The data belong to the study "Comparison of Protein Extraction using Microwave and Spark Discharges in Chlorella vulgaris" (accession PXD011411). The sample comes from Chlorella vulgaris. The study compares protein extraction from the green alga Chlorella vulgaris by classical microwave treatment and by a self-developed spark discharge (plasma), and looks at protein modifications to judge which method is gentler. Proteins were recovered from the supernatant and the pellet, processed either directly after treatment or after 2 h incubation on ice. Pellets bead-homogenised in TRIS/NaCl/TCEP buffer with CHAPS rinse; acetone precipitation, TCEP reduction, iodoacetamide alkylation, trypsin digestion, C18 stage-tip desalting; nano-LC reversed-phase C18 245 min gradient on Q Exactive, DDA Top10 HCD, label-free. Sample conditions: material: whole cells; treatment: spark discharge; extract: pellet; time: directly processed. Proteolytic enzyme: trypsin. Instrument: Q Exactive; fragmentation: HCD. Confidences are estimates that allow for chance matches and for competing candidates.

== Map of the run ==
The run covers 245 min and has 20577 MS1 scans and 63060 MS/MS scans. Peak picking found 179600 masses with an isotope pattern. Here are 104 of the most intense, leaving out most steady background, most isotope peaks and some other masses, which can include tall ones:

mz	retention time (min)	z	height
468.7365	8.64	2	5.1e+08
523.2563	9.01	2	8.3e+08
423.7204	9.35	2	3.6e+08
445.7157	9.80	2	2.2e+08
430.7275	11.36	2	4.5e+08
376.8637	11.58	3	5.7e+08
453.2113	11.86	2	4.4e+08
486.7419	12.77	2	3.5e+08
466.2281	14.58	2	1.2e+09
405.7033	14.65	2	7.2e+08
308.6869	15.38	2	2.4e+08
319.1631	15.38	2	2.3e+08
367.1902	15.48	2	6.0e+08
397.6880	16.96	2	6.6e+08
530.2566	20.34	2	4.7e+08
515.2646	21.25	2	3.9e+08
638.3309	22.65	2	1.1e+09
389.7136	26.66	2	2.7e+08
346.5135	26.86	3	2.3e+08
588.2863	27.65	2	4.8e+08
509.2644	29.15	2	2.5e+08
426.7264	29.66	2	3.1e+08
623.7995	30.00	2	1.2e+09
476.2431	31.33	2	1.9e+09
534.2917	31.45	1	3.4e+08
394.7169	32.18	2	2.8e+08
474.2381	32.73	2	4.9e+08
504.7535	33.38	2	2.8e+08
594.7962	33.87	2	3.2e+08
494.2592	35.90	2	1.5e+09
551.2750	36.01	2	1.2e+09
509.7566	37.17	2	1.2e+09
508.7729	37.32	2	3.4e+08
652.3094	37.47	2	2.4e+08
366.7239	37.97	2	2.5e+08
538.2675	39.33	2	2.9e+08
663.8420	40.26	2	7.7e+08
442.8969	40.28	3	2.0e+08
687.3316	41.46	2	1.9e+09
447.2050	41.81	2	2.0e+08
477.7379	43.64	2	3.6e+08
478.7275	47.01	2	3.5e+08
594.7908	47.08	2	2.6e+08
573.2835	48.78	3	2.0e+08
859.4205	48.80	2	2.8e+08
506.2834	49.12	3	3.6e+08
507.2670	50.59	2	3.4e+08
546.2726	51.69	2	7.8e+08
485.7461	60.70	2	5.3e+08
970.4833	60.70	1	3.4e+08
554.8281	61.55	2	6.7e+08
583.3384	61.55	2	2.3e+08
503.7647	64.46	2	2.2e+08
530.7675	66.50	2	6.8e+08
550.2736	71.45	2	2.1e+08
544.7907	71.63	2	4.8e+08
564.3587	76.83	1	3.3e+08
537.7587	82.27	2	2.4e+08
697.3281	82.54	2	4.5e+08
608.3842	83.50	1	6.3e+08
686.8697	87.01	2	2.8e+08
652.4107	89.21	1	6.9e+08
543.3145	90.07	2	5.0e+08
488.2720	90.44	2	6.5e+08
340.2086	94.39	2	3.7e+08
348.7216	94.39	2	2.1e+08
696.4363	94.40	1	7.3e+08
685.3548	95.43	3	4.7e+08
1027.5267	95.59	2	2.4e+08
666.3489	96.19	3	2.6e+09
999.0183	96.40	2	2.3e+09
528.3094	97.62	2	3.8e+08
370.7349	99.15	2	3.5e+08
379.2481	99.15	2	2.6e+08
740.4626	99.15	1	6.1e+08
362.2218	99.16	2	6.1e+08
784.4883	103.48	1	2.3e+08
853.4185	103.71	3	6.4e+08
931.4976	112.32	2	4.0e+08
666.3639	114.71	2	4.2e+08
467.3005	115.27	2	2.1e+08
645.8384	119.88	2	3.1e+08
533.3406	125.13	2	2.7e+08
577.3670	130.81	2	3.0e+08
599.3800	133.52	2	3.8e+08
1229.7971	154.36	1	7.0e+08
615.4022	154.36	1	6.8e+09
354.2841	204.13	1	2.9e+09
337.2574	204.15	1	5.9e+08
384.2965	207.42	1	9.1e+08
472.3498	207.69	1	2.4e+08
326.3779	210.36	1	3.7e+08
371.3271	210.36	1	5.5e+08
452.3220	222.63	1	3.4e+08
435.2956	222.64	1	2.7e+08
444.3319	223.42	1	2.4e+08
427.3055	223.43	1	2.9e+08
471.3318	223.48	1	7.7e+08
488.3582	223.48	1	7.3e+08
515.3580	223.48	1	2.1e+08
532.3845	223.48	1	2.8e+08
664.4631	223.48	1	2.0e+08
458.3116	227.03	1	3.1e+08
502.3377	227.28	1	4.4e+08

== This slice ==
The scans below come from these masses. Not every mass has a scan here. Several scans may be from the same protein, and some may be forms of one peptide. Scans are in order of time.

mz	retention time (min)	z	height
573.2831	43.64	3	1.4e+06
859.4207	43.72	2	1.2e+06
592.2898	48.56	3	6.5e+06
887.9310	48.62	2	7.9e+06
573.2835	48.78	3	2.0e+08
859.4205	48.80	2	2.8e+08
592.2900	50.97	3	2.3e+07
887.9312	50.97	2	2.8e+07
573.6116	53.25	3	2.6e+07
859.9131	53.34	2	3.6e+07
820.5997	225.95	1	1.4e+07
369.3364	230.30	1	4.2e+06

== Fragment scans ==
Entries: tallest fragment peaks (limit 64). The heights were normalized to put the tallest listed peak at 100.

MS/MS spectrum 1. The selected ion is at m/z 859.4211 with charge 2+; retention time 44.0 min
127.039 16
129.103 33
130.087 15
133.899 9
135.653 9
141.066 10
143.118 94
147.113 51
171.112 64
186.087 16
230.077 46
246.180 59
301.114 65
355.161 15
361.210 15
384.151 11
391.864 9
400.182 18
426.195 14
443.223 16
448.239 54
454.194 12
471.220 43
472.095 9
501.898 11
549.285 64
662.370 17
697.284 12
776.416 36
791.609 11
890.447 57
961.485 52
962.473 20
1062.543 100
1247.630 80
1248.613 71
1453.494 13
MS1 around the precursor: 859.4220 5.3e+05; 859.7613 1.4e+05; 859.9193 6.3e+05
Assignments: y10 at 1062.543, a2 at 143.118, y12 at 1247.630, int. DNA at 301.114, b2 at 171.112, y5 at 549.285, y2 at 246.180, y8 at 890.447, y4 at 448.239, y9 at 961.485, y1 at 147.113, int. DN at 230.077, b5 at 471.220, y7 at 776.416, y1-H2O at 129.103, b4 at 400.182, y6 at 662.370, int. NA at 186.087, a5 at 443.223, y3 at 361.210, y1-NH3 at 130.087, b5-NH3 at 454.194
Possible peptides:
1) AVDNAGQTANNITSDVK	0.99

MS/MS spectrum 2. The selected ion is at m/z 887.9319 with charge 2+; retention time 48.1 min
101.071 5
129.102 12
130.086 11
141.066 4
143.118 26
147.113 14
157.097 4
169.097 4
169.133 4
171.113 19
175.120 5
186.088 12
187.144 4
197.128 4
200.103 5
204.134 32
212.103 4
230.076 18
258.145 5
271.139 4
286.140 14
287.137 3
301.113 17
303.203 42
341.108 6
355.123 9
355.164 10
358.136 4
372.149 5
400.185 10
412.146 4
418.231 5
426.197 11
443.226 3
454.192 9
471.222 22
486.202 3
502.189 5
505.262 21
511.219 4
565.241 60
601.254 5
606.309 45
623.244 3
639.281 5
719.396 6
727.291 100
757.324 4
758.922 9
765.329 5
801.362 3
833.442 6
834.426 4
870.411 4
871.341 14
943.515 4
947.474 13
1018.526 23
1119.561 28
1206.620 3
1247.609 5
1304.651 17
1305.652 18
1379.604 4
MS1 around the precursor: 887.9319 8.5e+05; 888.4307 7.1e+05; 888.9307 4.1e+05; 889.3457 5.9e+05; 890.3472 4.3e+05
Assignments: y5 at 606.309, y10 at 1119.561, a2 at 143.118, y9 at 1018.526, b5 at 471.222, y4 at 505.262, b2 at 171.113, y12 13C at 1305.652, int. DNA at 301.113, y12 at 1304.651, b3 at 286.140, y1 at 147.113, y8 at 947.474, y1-H2O at 129.102, y1-NH3 at 130.086, b4 at 400.185, b5-NH3 at 454.192, y6 at 719.396, y7 at 833.442, y3 at 418.231, y11 at 1247.609, immonium Q at 101.071, a3 at 258.145, b7-NH3 at 639.281, b6-NH3 at 511.219, int. DNAG at 358.136, a5 at 443.226, int. GQT at 287.137
Possible peptides:
1) AVDNAGQTANNITSD(+57.02)VK	0.30
2) other	0.70

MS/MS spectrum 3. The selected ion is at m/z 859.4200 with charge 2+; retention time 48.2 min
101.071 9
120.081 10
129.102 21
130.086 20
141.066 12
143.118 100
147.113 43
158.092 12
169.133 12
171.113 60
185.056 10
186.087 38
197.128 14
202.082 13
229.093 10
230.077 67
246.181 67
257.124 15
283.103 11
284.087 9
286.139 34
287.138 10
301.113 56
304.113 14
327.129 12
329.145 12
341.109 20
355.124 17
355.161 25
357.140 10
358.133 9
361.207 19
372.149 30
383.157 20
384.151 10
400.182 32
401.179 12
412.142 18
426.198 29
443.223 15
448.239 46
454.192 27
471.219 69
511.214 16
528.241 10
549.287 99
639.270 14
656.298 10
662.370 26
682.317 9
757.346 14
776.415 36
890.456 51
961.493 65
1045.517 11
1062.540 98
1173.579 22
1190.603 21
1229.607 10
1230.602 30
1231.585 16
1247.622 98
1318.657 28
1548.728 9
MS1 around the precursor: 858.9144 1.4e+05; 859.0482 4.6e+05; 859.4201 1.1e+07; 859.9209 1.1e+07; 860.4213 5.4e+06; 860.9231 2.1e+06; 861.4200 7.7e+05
Same precursor as scan 1, but 4 min later. The peaks in common include scan 1's y4, y5, y6, y7, y8, y9, y10 and y12.
Assignments: a2 at 143.118, y5 at 549.287, y12 at 1247.622, y10 at 1062.540, b5 at 471.219, int. DN at 230.077, y2 at 246.181, y9 at 961.493, b2 at 171.113, int. DNA at 301.113, y8 at 890.456, y4 at 448.239, y1 at 147.113, int. NA at 186.087, y7 at 776.415, b3 at 286.139, b4 at 400.182, y12-NH3 at 1230.602, y13 at 1318.657, b5-NH3 at 454.192, y6 at 662.370, y11-NH3 at 1173.579, y11 at 1190.603, y1-H2O at 129.102, y1-NH3 at 130.086, b4-NH3 at 383.157, y3 at 361.207, b6-NH3 at 511.214, int. AGQ at 257.124, a5 at 443.223, b7-NH3 at 639.270, b8 at 757.346, int. TSD at 304.113, int. DN-CO at 202.082, int. NA-CO at 158.092, int. TANN at 401.179, int. VDN at 329.145, y10-NH3 at 1045.517, b6 at 528.241, y12-H2O at 1229.607, int. NN at 229.093, b7 at 656.298, immonium Q at 101.071, int. DNAG at 358.133
Possible peptides:
1) AVDNAGQTANNITSDVK	0.99

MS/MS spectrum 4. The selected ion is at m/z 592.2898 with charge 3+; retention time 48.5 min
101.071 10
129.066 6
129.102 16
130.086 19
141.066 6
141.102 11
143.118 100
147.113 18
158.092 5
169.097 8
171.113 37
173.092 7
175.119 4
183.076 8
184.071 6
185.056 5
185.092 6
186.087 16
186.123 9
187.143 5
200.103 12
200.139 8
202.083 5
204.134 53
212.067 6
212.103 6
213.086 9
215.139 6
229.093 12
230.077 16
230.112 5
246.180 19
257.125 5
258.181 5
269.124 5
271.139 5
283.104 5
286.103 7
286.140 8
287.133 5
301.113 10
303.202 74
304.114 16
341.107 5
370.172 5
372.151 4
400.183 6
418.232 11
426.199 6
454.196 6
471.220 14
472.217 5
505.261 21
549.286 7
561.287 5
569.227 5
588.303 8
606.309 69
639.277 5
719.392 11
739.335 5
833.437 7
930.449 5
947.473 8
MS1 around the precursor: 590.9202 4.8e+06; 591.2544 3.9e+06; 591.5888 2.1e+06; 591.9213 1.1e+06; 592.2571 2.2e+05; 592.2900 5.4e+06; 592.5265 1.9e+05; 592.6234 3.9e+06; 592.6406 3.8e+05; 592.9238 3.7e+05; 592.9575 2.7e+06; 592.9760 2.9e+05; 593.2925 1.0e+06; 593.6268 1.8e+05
Compared with scan 1, this peptide measures about 57.02 Da heavier. Recurring here: scan 1's b2, b4, b5, y1 and y2. Shifted by that mass: that scan's y3 to 418.232, y4 to 505.261, y5 to 606.309, y6 to 719.392, y7 to 833.437.
Assignments: a2 at 143.118, y5 at 606.309, b2 at 171.113, y4 at 505.261, y1-NH3 at 130.086, y2 at 246.180, y1 at 147.113, y1-H2O at 129.102, int. DN at 230.077, int. NA at 186.087, b5 at 471.220, int. NN at 229.093, y3 at 418.232, y6 at 719.392, immonium Q at 101.071, int. DNA at 301.113, b3 at 286.140, y5-H2O at 588.303, y8 at 947.473, y7 at 833.437, int. TA at 173.092, b4 at 400.183, int. AG at 129.066, b5-NH3 at 454.196, int. IT at 215.139, int. QT-H2O at 212.103, b8-H2O at 739.335, int. IT-CO at 187.143, int. QT at 230.112, b7-NH3 at 639.277, int. GQT-H2O at 269.124, y8-NH3 at 930.449, int. GQT at 287.133, int. AGQ at 257.125, int. NA-CO at 158.092, int. DN-CO at 202.083
Possible peptides:
1) AVDNAGQTANNITSD(+57.02)VK	0.75
2) other	0.25

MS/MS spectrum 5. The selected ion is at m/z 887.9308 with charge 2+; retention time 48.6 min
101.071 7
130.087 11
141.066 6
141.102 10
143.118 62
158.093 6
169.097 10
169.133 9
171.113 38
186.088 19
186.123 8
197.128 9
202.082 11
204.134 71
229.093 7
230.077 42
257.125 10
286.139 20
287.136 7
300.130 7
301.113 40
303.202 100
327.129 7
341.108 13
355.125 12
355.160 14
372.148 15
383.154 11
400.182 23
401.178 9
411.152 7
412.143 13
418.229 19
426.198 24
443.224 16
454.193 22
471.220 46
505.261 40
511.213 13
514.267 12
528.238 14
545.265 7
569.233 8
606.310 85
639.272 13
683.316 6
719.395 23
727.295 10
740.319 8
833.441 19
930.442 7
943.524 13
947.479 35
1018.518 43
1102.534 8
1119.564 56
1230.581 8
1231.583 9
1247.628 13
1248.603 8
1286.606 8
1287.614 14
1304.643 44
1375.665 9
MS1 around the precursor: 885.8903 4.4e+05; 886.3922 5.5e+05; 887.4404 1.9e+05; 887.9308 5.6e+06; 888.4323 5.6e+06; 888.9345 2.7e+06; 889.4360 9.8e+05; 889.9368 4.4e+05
Assignments: -
Possible peptides: none found

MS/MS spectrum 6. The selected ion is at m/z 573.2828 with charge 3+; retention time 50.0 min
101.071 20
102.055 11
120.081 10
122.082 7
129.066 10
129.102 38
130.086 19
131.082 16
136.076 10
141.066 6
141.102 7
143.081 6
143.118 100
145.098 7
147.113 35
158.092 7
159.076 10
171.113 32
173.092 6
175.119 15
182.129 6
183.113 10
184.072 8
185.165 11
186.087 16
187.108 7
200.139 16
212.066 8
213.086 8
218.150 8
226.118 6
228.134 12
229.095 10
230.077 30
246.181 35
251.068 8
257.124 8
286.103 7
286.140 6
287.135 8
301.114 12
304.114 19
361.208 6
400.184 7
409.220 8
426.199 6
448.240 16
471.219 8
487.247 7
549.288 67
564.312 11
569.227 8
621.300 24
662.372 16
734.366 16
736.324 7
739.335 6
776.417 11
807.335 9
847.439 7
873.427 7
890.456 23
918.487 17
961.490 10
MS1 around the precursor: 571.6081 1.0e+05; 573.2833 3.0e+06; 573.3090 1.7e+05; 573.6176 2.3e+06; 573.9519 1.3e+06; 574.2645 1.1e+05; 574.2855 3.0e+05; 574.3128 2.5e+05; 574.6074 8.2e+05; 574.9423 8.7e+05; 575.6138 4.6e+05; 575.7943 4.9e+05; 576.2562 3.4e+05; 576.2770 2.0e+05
The same neutral mass as scan 1, in a different charge state, but 6 min later. Recurring here: scan 1's y2, y3, y4, y5, y6, y7, y8 and y9.
Assignments: a2 at 143.118, y5 at 549.288, y1-H2O at 129.102, y2 at 246.181, y1 at 147.113, b2 at 171.113, int. DN at 230.077, y8 at 890.456, immonium Q at 101.071, int. TSD at 304.114, y1-NH3 at 130.086, y4 at 448.240, int. NI-CO at 200.139, y6 at 662.372, int. NA at 186.087, int. DNA at 301.114, int. NI at 228.134, y7 at 776.417, int. NN at 229.095, int. AG at 129.066, y9 at 961.490, b5 at 471.219, int. GQT at 287.135, int. AGQ at 257.124, int. TA-CO at 145.098, int. NA-CO at 158.092, int. TSD-H2O at 286.103, y8-NH3 at 873.427, b4 at 400.184, y3 at 361.208, int. TA at 173.092, b3 at 286.140, b8-H2O at 739.335
Possible peptides:
1) AVDNAGQTANNITSDVK	0.99

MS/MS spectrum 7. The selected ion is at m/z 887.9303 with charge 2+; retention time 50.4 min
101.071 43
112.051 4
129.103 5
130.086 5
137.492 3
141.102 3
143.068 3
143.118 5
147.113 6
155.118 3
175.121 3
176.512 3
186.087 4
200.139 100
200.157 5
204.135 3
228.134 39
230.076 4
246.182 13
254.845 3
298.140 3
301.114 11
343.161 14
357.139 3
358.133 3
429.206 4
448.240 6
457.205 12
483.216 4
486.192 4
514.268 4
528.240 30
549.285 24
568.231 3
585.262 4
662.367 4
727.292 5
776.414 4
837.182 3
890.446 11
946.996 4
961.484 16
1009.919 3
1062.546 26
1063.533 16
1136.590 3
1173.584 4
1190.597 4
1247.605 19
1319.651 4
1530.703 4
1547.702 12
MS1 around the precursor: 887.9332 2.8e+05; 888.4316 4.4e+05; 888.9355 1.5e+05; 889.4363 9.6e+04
Relative to scan 1, this peptide measures about 57.02 Da heavier. Shared peaks include that scan's y4, y5, y6, y7, y8, y9, y10 and y12. Shifted by that mass: scan 1's b2 to 228.134, b4 to 457.205, b5 to 528.240.
Assignments: a2 at 200.139, a1 at 101.071, b2 at 228.134, b5 at 528.240, y10 at 1062.546, y5 at 549.285, y12 at 1247.605, y9 at 961.484, b3 at 343.161, y2 at 246.182, b4 at 457.205, y15 at 1547.702, y8 at 890.446, int. DNA at 301.114, y4 at 448.240, y1 at 147.113, y1-H2O at 129.103, y1-NH3 at 130.086, y11 at 1190.597, y15-NH3 at 1530.703, y11-NH3 at 1173.584, y7 at 776.414, a4 at 429.206, b6 at 585.262, y6 at 662.367, int. DN at 230.076, int. NA at 186.087, int. DNAG at 358.133, b6-NH3 at 568.231
Possible peptides:
1) (+57.02)-AVDNAGQTANNITSDVK	0.70
2) other	0.30

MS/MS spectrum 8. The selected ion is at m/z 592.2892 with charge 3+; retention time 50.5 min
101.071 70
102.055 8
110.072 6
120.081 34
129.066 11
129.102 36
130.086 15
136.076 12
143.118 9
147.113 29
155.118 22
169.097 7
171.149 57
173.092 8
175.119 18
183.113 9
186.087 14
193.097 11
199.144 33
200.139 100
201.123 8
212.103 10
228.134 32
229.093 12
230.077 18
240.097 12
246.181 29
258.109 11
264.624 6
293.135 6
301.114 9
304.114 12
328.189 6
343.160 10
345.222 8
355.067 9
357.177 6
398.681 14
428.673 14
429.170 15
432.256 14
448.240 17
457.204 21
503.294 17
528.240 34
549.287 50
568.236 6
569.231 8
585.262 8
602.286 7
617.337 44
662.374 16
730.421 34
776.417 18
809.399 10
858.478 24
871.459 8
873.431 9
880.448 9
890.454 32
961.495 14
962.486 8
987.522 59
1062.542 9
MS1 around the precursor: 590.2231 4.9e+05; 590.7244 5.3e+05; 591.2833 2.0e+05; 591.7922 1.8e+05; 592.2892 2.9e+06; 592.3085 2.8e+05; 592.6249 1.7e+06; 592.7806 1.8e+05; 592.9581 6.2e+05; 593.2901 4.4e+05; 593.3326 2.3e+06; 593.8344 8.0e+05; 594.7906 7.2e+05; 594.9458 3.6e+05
Compared with scan 1, the neutral mass is about 57.02 Da heavier. Recurring here: that scan's y2, y4, y5, y6, y7, y8, y9 and y10. Shifted by that mass: that scan's b2 to 228.134, b4 to 457.204, b5 to 528.240.
Assignments: a2 at 200.139, a1 at 101.071, y5 at 549.287, y1-H2O at 129.102, b5 at 528.240, b2 at 228.134, y8 at 890.454, y1 at 147.113, y2 at 246.181, b4 at 457.204, y7 at 776.417, int. DN at 230.077, y4 at 448.240, y6 at 662.374, y1-NH3 at 130.086, int. NA at 186.087, y9 at 961.495, int. NN at 229.093, int. TSD at 304.114, b1 at 129.066, b3 at 343.160, y10 at 1062.542, y8-NH3 at 873.431, int. DNA at 301.114, int. TA at 173.092, b6 at 585.262, b6-NH3 at 568.236
Possible peptides:
1) (+57.02)-AVDNAGQTANNITSDVK	0.85
2) other	0.15

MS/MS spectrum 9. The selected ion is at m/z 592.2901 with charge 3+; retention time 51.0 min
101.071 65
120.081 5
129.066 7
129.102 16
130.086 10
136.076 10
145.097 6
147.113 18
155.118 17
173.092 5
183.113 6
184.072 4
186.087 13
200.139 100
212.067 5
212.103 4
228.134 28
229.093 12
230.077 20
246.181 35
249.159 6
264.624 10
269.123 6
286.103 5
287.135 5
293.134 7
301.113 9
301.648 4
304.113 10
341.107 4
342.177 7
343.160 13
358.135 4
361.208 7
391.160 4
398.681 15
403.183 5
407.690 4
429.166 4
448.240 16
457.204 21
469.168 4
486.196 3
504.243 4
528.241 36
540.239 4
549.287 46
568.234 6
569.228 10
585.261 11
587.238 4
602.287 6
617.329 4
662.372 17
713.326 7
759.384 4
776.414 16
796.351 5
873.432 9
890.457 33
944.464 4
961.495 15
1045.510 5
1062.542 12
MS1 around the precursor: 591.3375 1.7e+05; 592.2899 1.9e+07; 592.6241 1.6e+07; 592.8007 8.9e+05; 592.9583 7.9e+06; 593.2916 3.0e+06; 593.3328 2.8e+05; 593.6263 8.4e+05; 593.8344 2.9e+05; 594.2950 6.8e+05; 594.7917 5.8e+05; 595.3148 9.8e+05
Same precursor as scan 8. Shared peaks include that scan's y2, y4, y5, y6, y7, y8, y9 and y10.
Assignments: a2 at 200.139, a1 at 101.071, y5 at 549.287, b5 at 528.241, y2 at 246.181, y8 at 890.457, b2 at 228.134, b4 at 457.204, int. DN at 230.077, y1 at 147.113, y6 at 662.372, y1-H2O at 129.102, y4 at 448.240, y7 at 776.414, y9 at 961.495, int. NA at 186.087, b3 at 343.160, int. NN at 229.093, y10 at 1062.542, b6 at 585.261, y1-NH3 at 130.086, int. TSD at 304.113, int. DNA at 301.113, y8-NH3 at 873.432, b7 at 713.326, y3 at 361.208, int. NNI at 342.177, b1 at 129.066, b6-NH3 at 568.234, int. GQT-H2O at 269.123, int. TA-CO at 145.097, y10-NH3 at 1045.510, int. TA at 173.092, b8-H2O at 796.351, int. TSD-H2O at 286.103, int. GQT at 287.135, int. TSDV at 403.183, int. DNAG at 358.135, y9-NH3 at 944.464, y7-NH3 at 759.384
Possible peptides:
1) (+57.02)-AVDNAGQTANNITSDVK	0.90

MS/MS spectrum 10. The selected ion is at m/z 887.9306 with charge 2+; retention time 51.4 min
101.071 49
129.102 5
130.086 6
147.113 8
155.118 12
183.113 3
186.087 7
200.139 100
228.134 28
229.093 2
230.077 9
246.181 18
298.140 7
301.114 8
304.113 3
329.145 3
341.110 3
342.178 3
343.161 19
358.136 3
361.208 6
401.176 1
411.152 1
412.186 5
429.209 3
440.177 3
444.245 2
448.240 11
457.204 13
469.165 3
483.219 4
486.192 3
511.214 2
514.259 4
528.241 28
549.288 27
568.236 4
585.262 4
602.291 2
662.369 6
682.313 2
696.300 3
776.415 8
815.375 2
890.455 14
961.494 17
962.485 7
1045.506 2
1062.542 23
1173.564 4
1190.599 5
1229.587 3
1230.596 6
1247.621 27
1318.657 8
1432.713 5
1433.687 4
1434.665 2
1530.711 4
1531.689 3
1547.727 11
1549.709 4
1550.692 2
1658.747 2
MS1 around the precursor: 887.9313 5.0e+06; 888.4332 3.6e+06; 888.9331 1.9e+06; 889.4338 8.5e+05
Assignments: a2 at 200.139, a1 at 101.071, b2 at 228.134, b5 at 528.241, y12 at 1247.621, y5 at 549.288, y10 at 1062.542, b3 at 343.161, y2 at 246.181, y9 at 961.494, y8 at 890.455, b4 at 457.204, y15 at 1547.727, y4 at 448.240, int. DN at 230.077, y1 at 147.113, int. DNA at 301.114, y13 at 1318.657, y7 at 776.415, int. NA at 186.087, y6 at 662.369, y3 at 361.208, y12-NH3 at 1230.596, y1-NH3 at 130.086, y1-H2O at 129.102, y11 at 1190.599, y14 at 1432.713, y15-NH3 at 1530.711, b6 at 585.262, b6-NH3 at 568.236, y11-NH3 at 1173.564, a4 at 429.209, int. TSD at 304.113, int. DNAG at 358.136, b4-NH3 at 440.177, b7-NH3 at 696.300, int. VDN at 329.145, int. NNI at 342.178, b5-NH3 at 511.214, int. NN at 229.093, y10-NH3 at 1045.506, int. TANN at 401.176
Possible peptides:
1) (+57.02)-AVDNAGQTANNITSDVK	0.45
2) other	0.55

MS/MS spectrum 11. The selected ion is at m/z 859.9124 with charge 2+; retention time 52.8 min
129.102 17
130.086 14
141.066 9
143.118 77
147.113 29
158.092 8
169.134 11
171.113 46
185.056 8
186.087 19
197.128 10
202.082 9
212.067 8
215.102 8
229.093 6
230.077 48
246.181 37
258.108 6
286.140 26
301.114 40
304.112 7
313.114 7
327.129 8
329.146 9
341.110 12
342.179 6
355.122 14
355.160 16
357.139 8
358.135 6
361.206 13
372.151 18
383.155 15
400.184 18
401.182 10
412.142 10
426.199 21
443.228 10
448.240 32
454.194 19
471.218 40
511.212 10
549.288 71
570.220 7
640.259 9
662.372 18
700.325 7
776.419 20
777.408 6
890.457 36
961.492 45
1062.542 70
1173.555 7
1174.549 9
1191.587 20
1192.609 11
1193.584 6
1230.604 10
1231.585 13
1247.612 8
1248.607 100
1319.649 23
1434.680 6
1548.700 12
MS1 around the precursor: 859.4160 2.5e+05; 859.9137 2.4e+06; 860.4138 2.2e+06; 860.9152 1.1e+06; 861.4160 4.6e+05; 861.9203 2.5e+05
Relative to scan 1, the neutral mass is about 0.98 Da heavier. Shared peaks include that scan's y3, y4, y5, y6, y7, y8, y9 and y10. Moved by the same mass: that scan's y12 to 1248.607.
Assignments: y12 at 1248.607, a2 at 143.118, y5 at 549.288, y10 at 1062.542, int. DN at 230.077, b2 at 171.113, y9 at 961.492, int. DNA at 301.114, b5 at 471.218, y2 at 246.181, y8 at 890.457, y4 at 448.240, y1 at 147.113, b3 at 286.140, y13 at 1319.649, y7 at 776.419, y11 at 1191.587, b5-NH3 at 454.194, int. NA at 186.087, b4 at 400.184, y6 at 662.372, int. NAGQ(+0.98) at 372.151, y1-H2O at 129.102, b4-NH3 at 383.155, y1-NH3 at 130.086, y12-NH3 at 1231.585, y3 at 361.206, y15 at 1548.700, y12-H2O at 1230.604, a5 at 443.228, b6-NH3 at 511.212, int. DN-CO at 202.082, int. VDN at 329.146, y11-NH3 at 1174.549, b7-NH3 at 640.259, int. NA-CO at 158.092, int. VD at 215.102, int. TSD at 304.112, int. NN at 229.093, int. AGQ(+0.98) at 258.108, int. DNAG at 358.135, int. NNI at 342.179
Possible peptides:
1) AVDNAGQ(+0.98)TANNITSDVK	0.99

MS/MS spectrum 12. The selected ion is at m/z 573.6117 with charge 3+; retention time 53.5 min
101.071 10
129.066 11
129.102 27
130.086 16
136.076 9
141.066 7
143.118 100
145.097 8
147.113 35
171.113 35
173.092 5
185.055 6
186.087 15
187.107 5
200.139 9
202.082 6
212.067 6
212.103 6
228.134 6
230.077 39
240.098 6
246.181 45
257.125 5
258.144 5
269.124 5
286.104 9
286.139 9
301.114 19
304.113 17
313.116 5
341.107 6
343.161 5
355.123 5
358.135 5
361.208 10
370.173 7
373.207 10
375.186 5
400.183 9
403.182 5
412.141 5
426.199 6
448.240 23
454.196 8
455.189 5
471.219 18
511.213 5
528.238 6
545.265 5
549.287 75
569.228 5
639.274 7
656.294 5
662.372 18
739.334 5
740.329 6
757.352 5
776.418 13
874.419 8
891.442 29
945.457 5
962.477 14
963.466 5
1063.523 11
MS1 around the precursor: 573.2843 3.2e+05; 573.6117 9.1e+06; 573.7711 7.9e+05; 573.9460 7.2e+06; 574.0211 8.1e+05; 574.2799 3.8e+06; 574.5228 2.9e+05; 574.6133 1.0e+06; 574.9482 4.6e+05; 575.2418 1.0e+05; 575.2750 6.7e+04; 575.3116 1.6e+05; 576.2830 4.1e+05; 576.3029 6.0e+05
The same neutral mass as scan 11, at another charge. A modification may sit on another residue here, which would move the fragments between the two sites. Shared peaks include that scan's b5, y1, y2, y3, y4, y5, y6 and y7.
Assignments: a2 at 143.118, y5 at 549.287, y2 at 246.181, int. DN at 230.077, y1 at 147.113, b2 at 171.113, y8 at 891.442, y1-H2O at 129.102, y4 at 448.240, int. DNA at 301.114, y6 at 662.372, b5 at 471.219, int. TSD at 304.113, y1-NH3 at 130.086, int. NA at 186.087, y9 at 962.477, y7 at 776.418, int. AG at 129.066, y10 at 1063.523, immonium Q at 101.071, y3 at 361.208, b4 at 400.183, int. TSD-H2O at 286.104, b3 at 286.139, int. NI-CO at 200.139, int. TA-CO at 145.097, y8-NH3 at 874.419, b5-NH3 at 454.196, b7-NH3 at 639.274, b6 at 528.238, int. DN-CO at 202.082, int. NI at 228.134, int. TSDV at 403.182, b8 at 757.352, int. AGQ at 257.125, a3 at 258.144, int. DNAG at 358.135, b6-NH3 at 511.213, b8-H2O at 739.334, int. N(+0.98)NI at 343.161, b7 at 656.294, y9-NH3 at 945.457, int. TA at 173.092
Possible peptides:
1) AVDNAGQTAN(+0.98)NITSDVK	0.90
2) AVDNAGQTANN(+0.98)ITSDVK	0.10

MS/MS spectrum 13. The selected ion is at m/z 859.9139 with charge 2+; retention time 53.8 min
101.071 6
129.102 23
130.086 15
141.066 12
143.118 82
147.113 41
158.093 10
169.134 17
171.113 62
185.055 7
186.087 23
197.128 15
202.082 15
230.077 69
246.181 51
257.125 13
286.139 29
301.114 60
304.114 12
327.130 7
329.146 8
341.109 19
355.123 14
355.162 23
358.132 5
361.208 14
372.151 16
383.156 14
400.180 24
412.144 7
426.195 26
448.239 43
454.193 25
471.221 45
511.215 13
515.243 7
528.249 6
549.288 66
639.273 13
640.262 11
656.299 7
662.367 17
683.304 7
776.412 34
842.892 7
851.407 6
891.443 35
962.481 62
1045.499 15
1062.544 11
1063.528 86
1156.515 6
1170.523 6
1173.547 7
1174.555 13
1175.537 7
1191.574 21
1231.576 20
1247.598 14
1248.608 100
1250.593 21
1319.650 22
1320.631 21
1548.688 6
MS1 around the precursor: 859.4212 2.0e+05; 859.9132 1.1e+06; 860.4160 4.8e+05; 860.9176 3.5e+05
Same neutral mass as scan 12, in a different charge state and at about the same time. Recurring here: scan 12's y3, y4, y5, y6, y7, y8, y9 and y10.
Assignments: y12 at 1248.608, y10 at 1063.528, a2 at 143.118, int. DN at 230.077, y5 at 549.288, y9 at 962.481, b2 at 171.113, int. DNA at 301.114, y2 at 246.181, b5 at 471.221, y4 at 448.239, y1 at 147.113, y8 at 891.443, y7 at 776.412, b3 at 286.139, b5-NH3 at 454.193, b4 at 400.180, int. NA at 186.087, y1-H2O at 129.102, y13 at 1319.650, y11 at 1191.574, y12-NH3 at 1231.576, y6 at 662.367, y1-NH3 at 130.086, int. DN-CO at 202.082, b4-NH3 at 383.156, y3 at 361.208, y11-NH3 at 1174.555, int. AGQ at 257.125, b7-NH3 at 639.273, b6-NH3 at 511.215, int. TSD at 304.114, int. NA-CO at 158.093, int. VDN at 329.146, b7 at 656.299, p-NH3++ at 851.407, immonium Q at 101.071, b12 at 1170.523
Possible peptides:
1) AVDNAGQTAN(+0.98)NITSDVK	0.95

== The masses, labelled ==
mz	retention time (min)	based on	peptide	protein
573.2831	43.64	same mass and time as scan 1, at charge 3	AVDNAGQTANNITSDVK	Antifreeze protein (A0A9D4THN4)
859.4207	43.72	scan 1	AVDNAGQTANNITSDVK	Antifreeze protein (A0A9D4THN4)
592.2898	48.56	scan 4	AVDNAGQTANNITSD(+57.02)VK (uncertain)	Antifreeze protein (A0A9D4THN4), if the peptide is right
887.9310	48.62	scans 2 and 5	AVDNAGQTANNITSD(+57.02)VK (only a guess)	Antifreeze protein (A0A9D4THN4), if the peptide is right
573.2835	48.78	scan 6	AVDNAGQTANNITSDVK	Antifreeze protein (A0A9D4THN4)
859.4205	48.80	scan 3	AVDNAGQTANNITSDVK	Antifreeze protein (A0A9D4THN4)
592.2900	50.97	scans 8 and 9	(+57.02)-AVDNAGQTANNITSDVK	Antifreeze protein (A0A9D4THN4)
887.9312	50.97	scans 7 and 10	(+57.02)-AVDNAGQTANNITSDVK (uncertain)	Antifreeze protein (A0A9D4THN4), if the peptide is right
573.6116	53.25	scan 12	AVDNAGQTAN(+0.98)NITSDVK (site uncertain)	Antifreeze protein (A0A9D4THN4)
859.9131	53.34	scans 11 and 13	AVDNAGQ(+0.98)TANNITSDVK	Antifreeze protein (A0A9D4THN4)
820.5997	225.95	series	likely an ethoxylated polymer, one of a series 44.026 Da apart in neutral mass	-
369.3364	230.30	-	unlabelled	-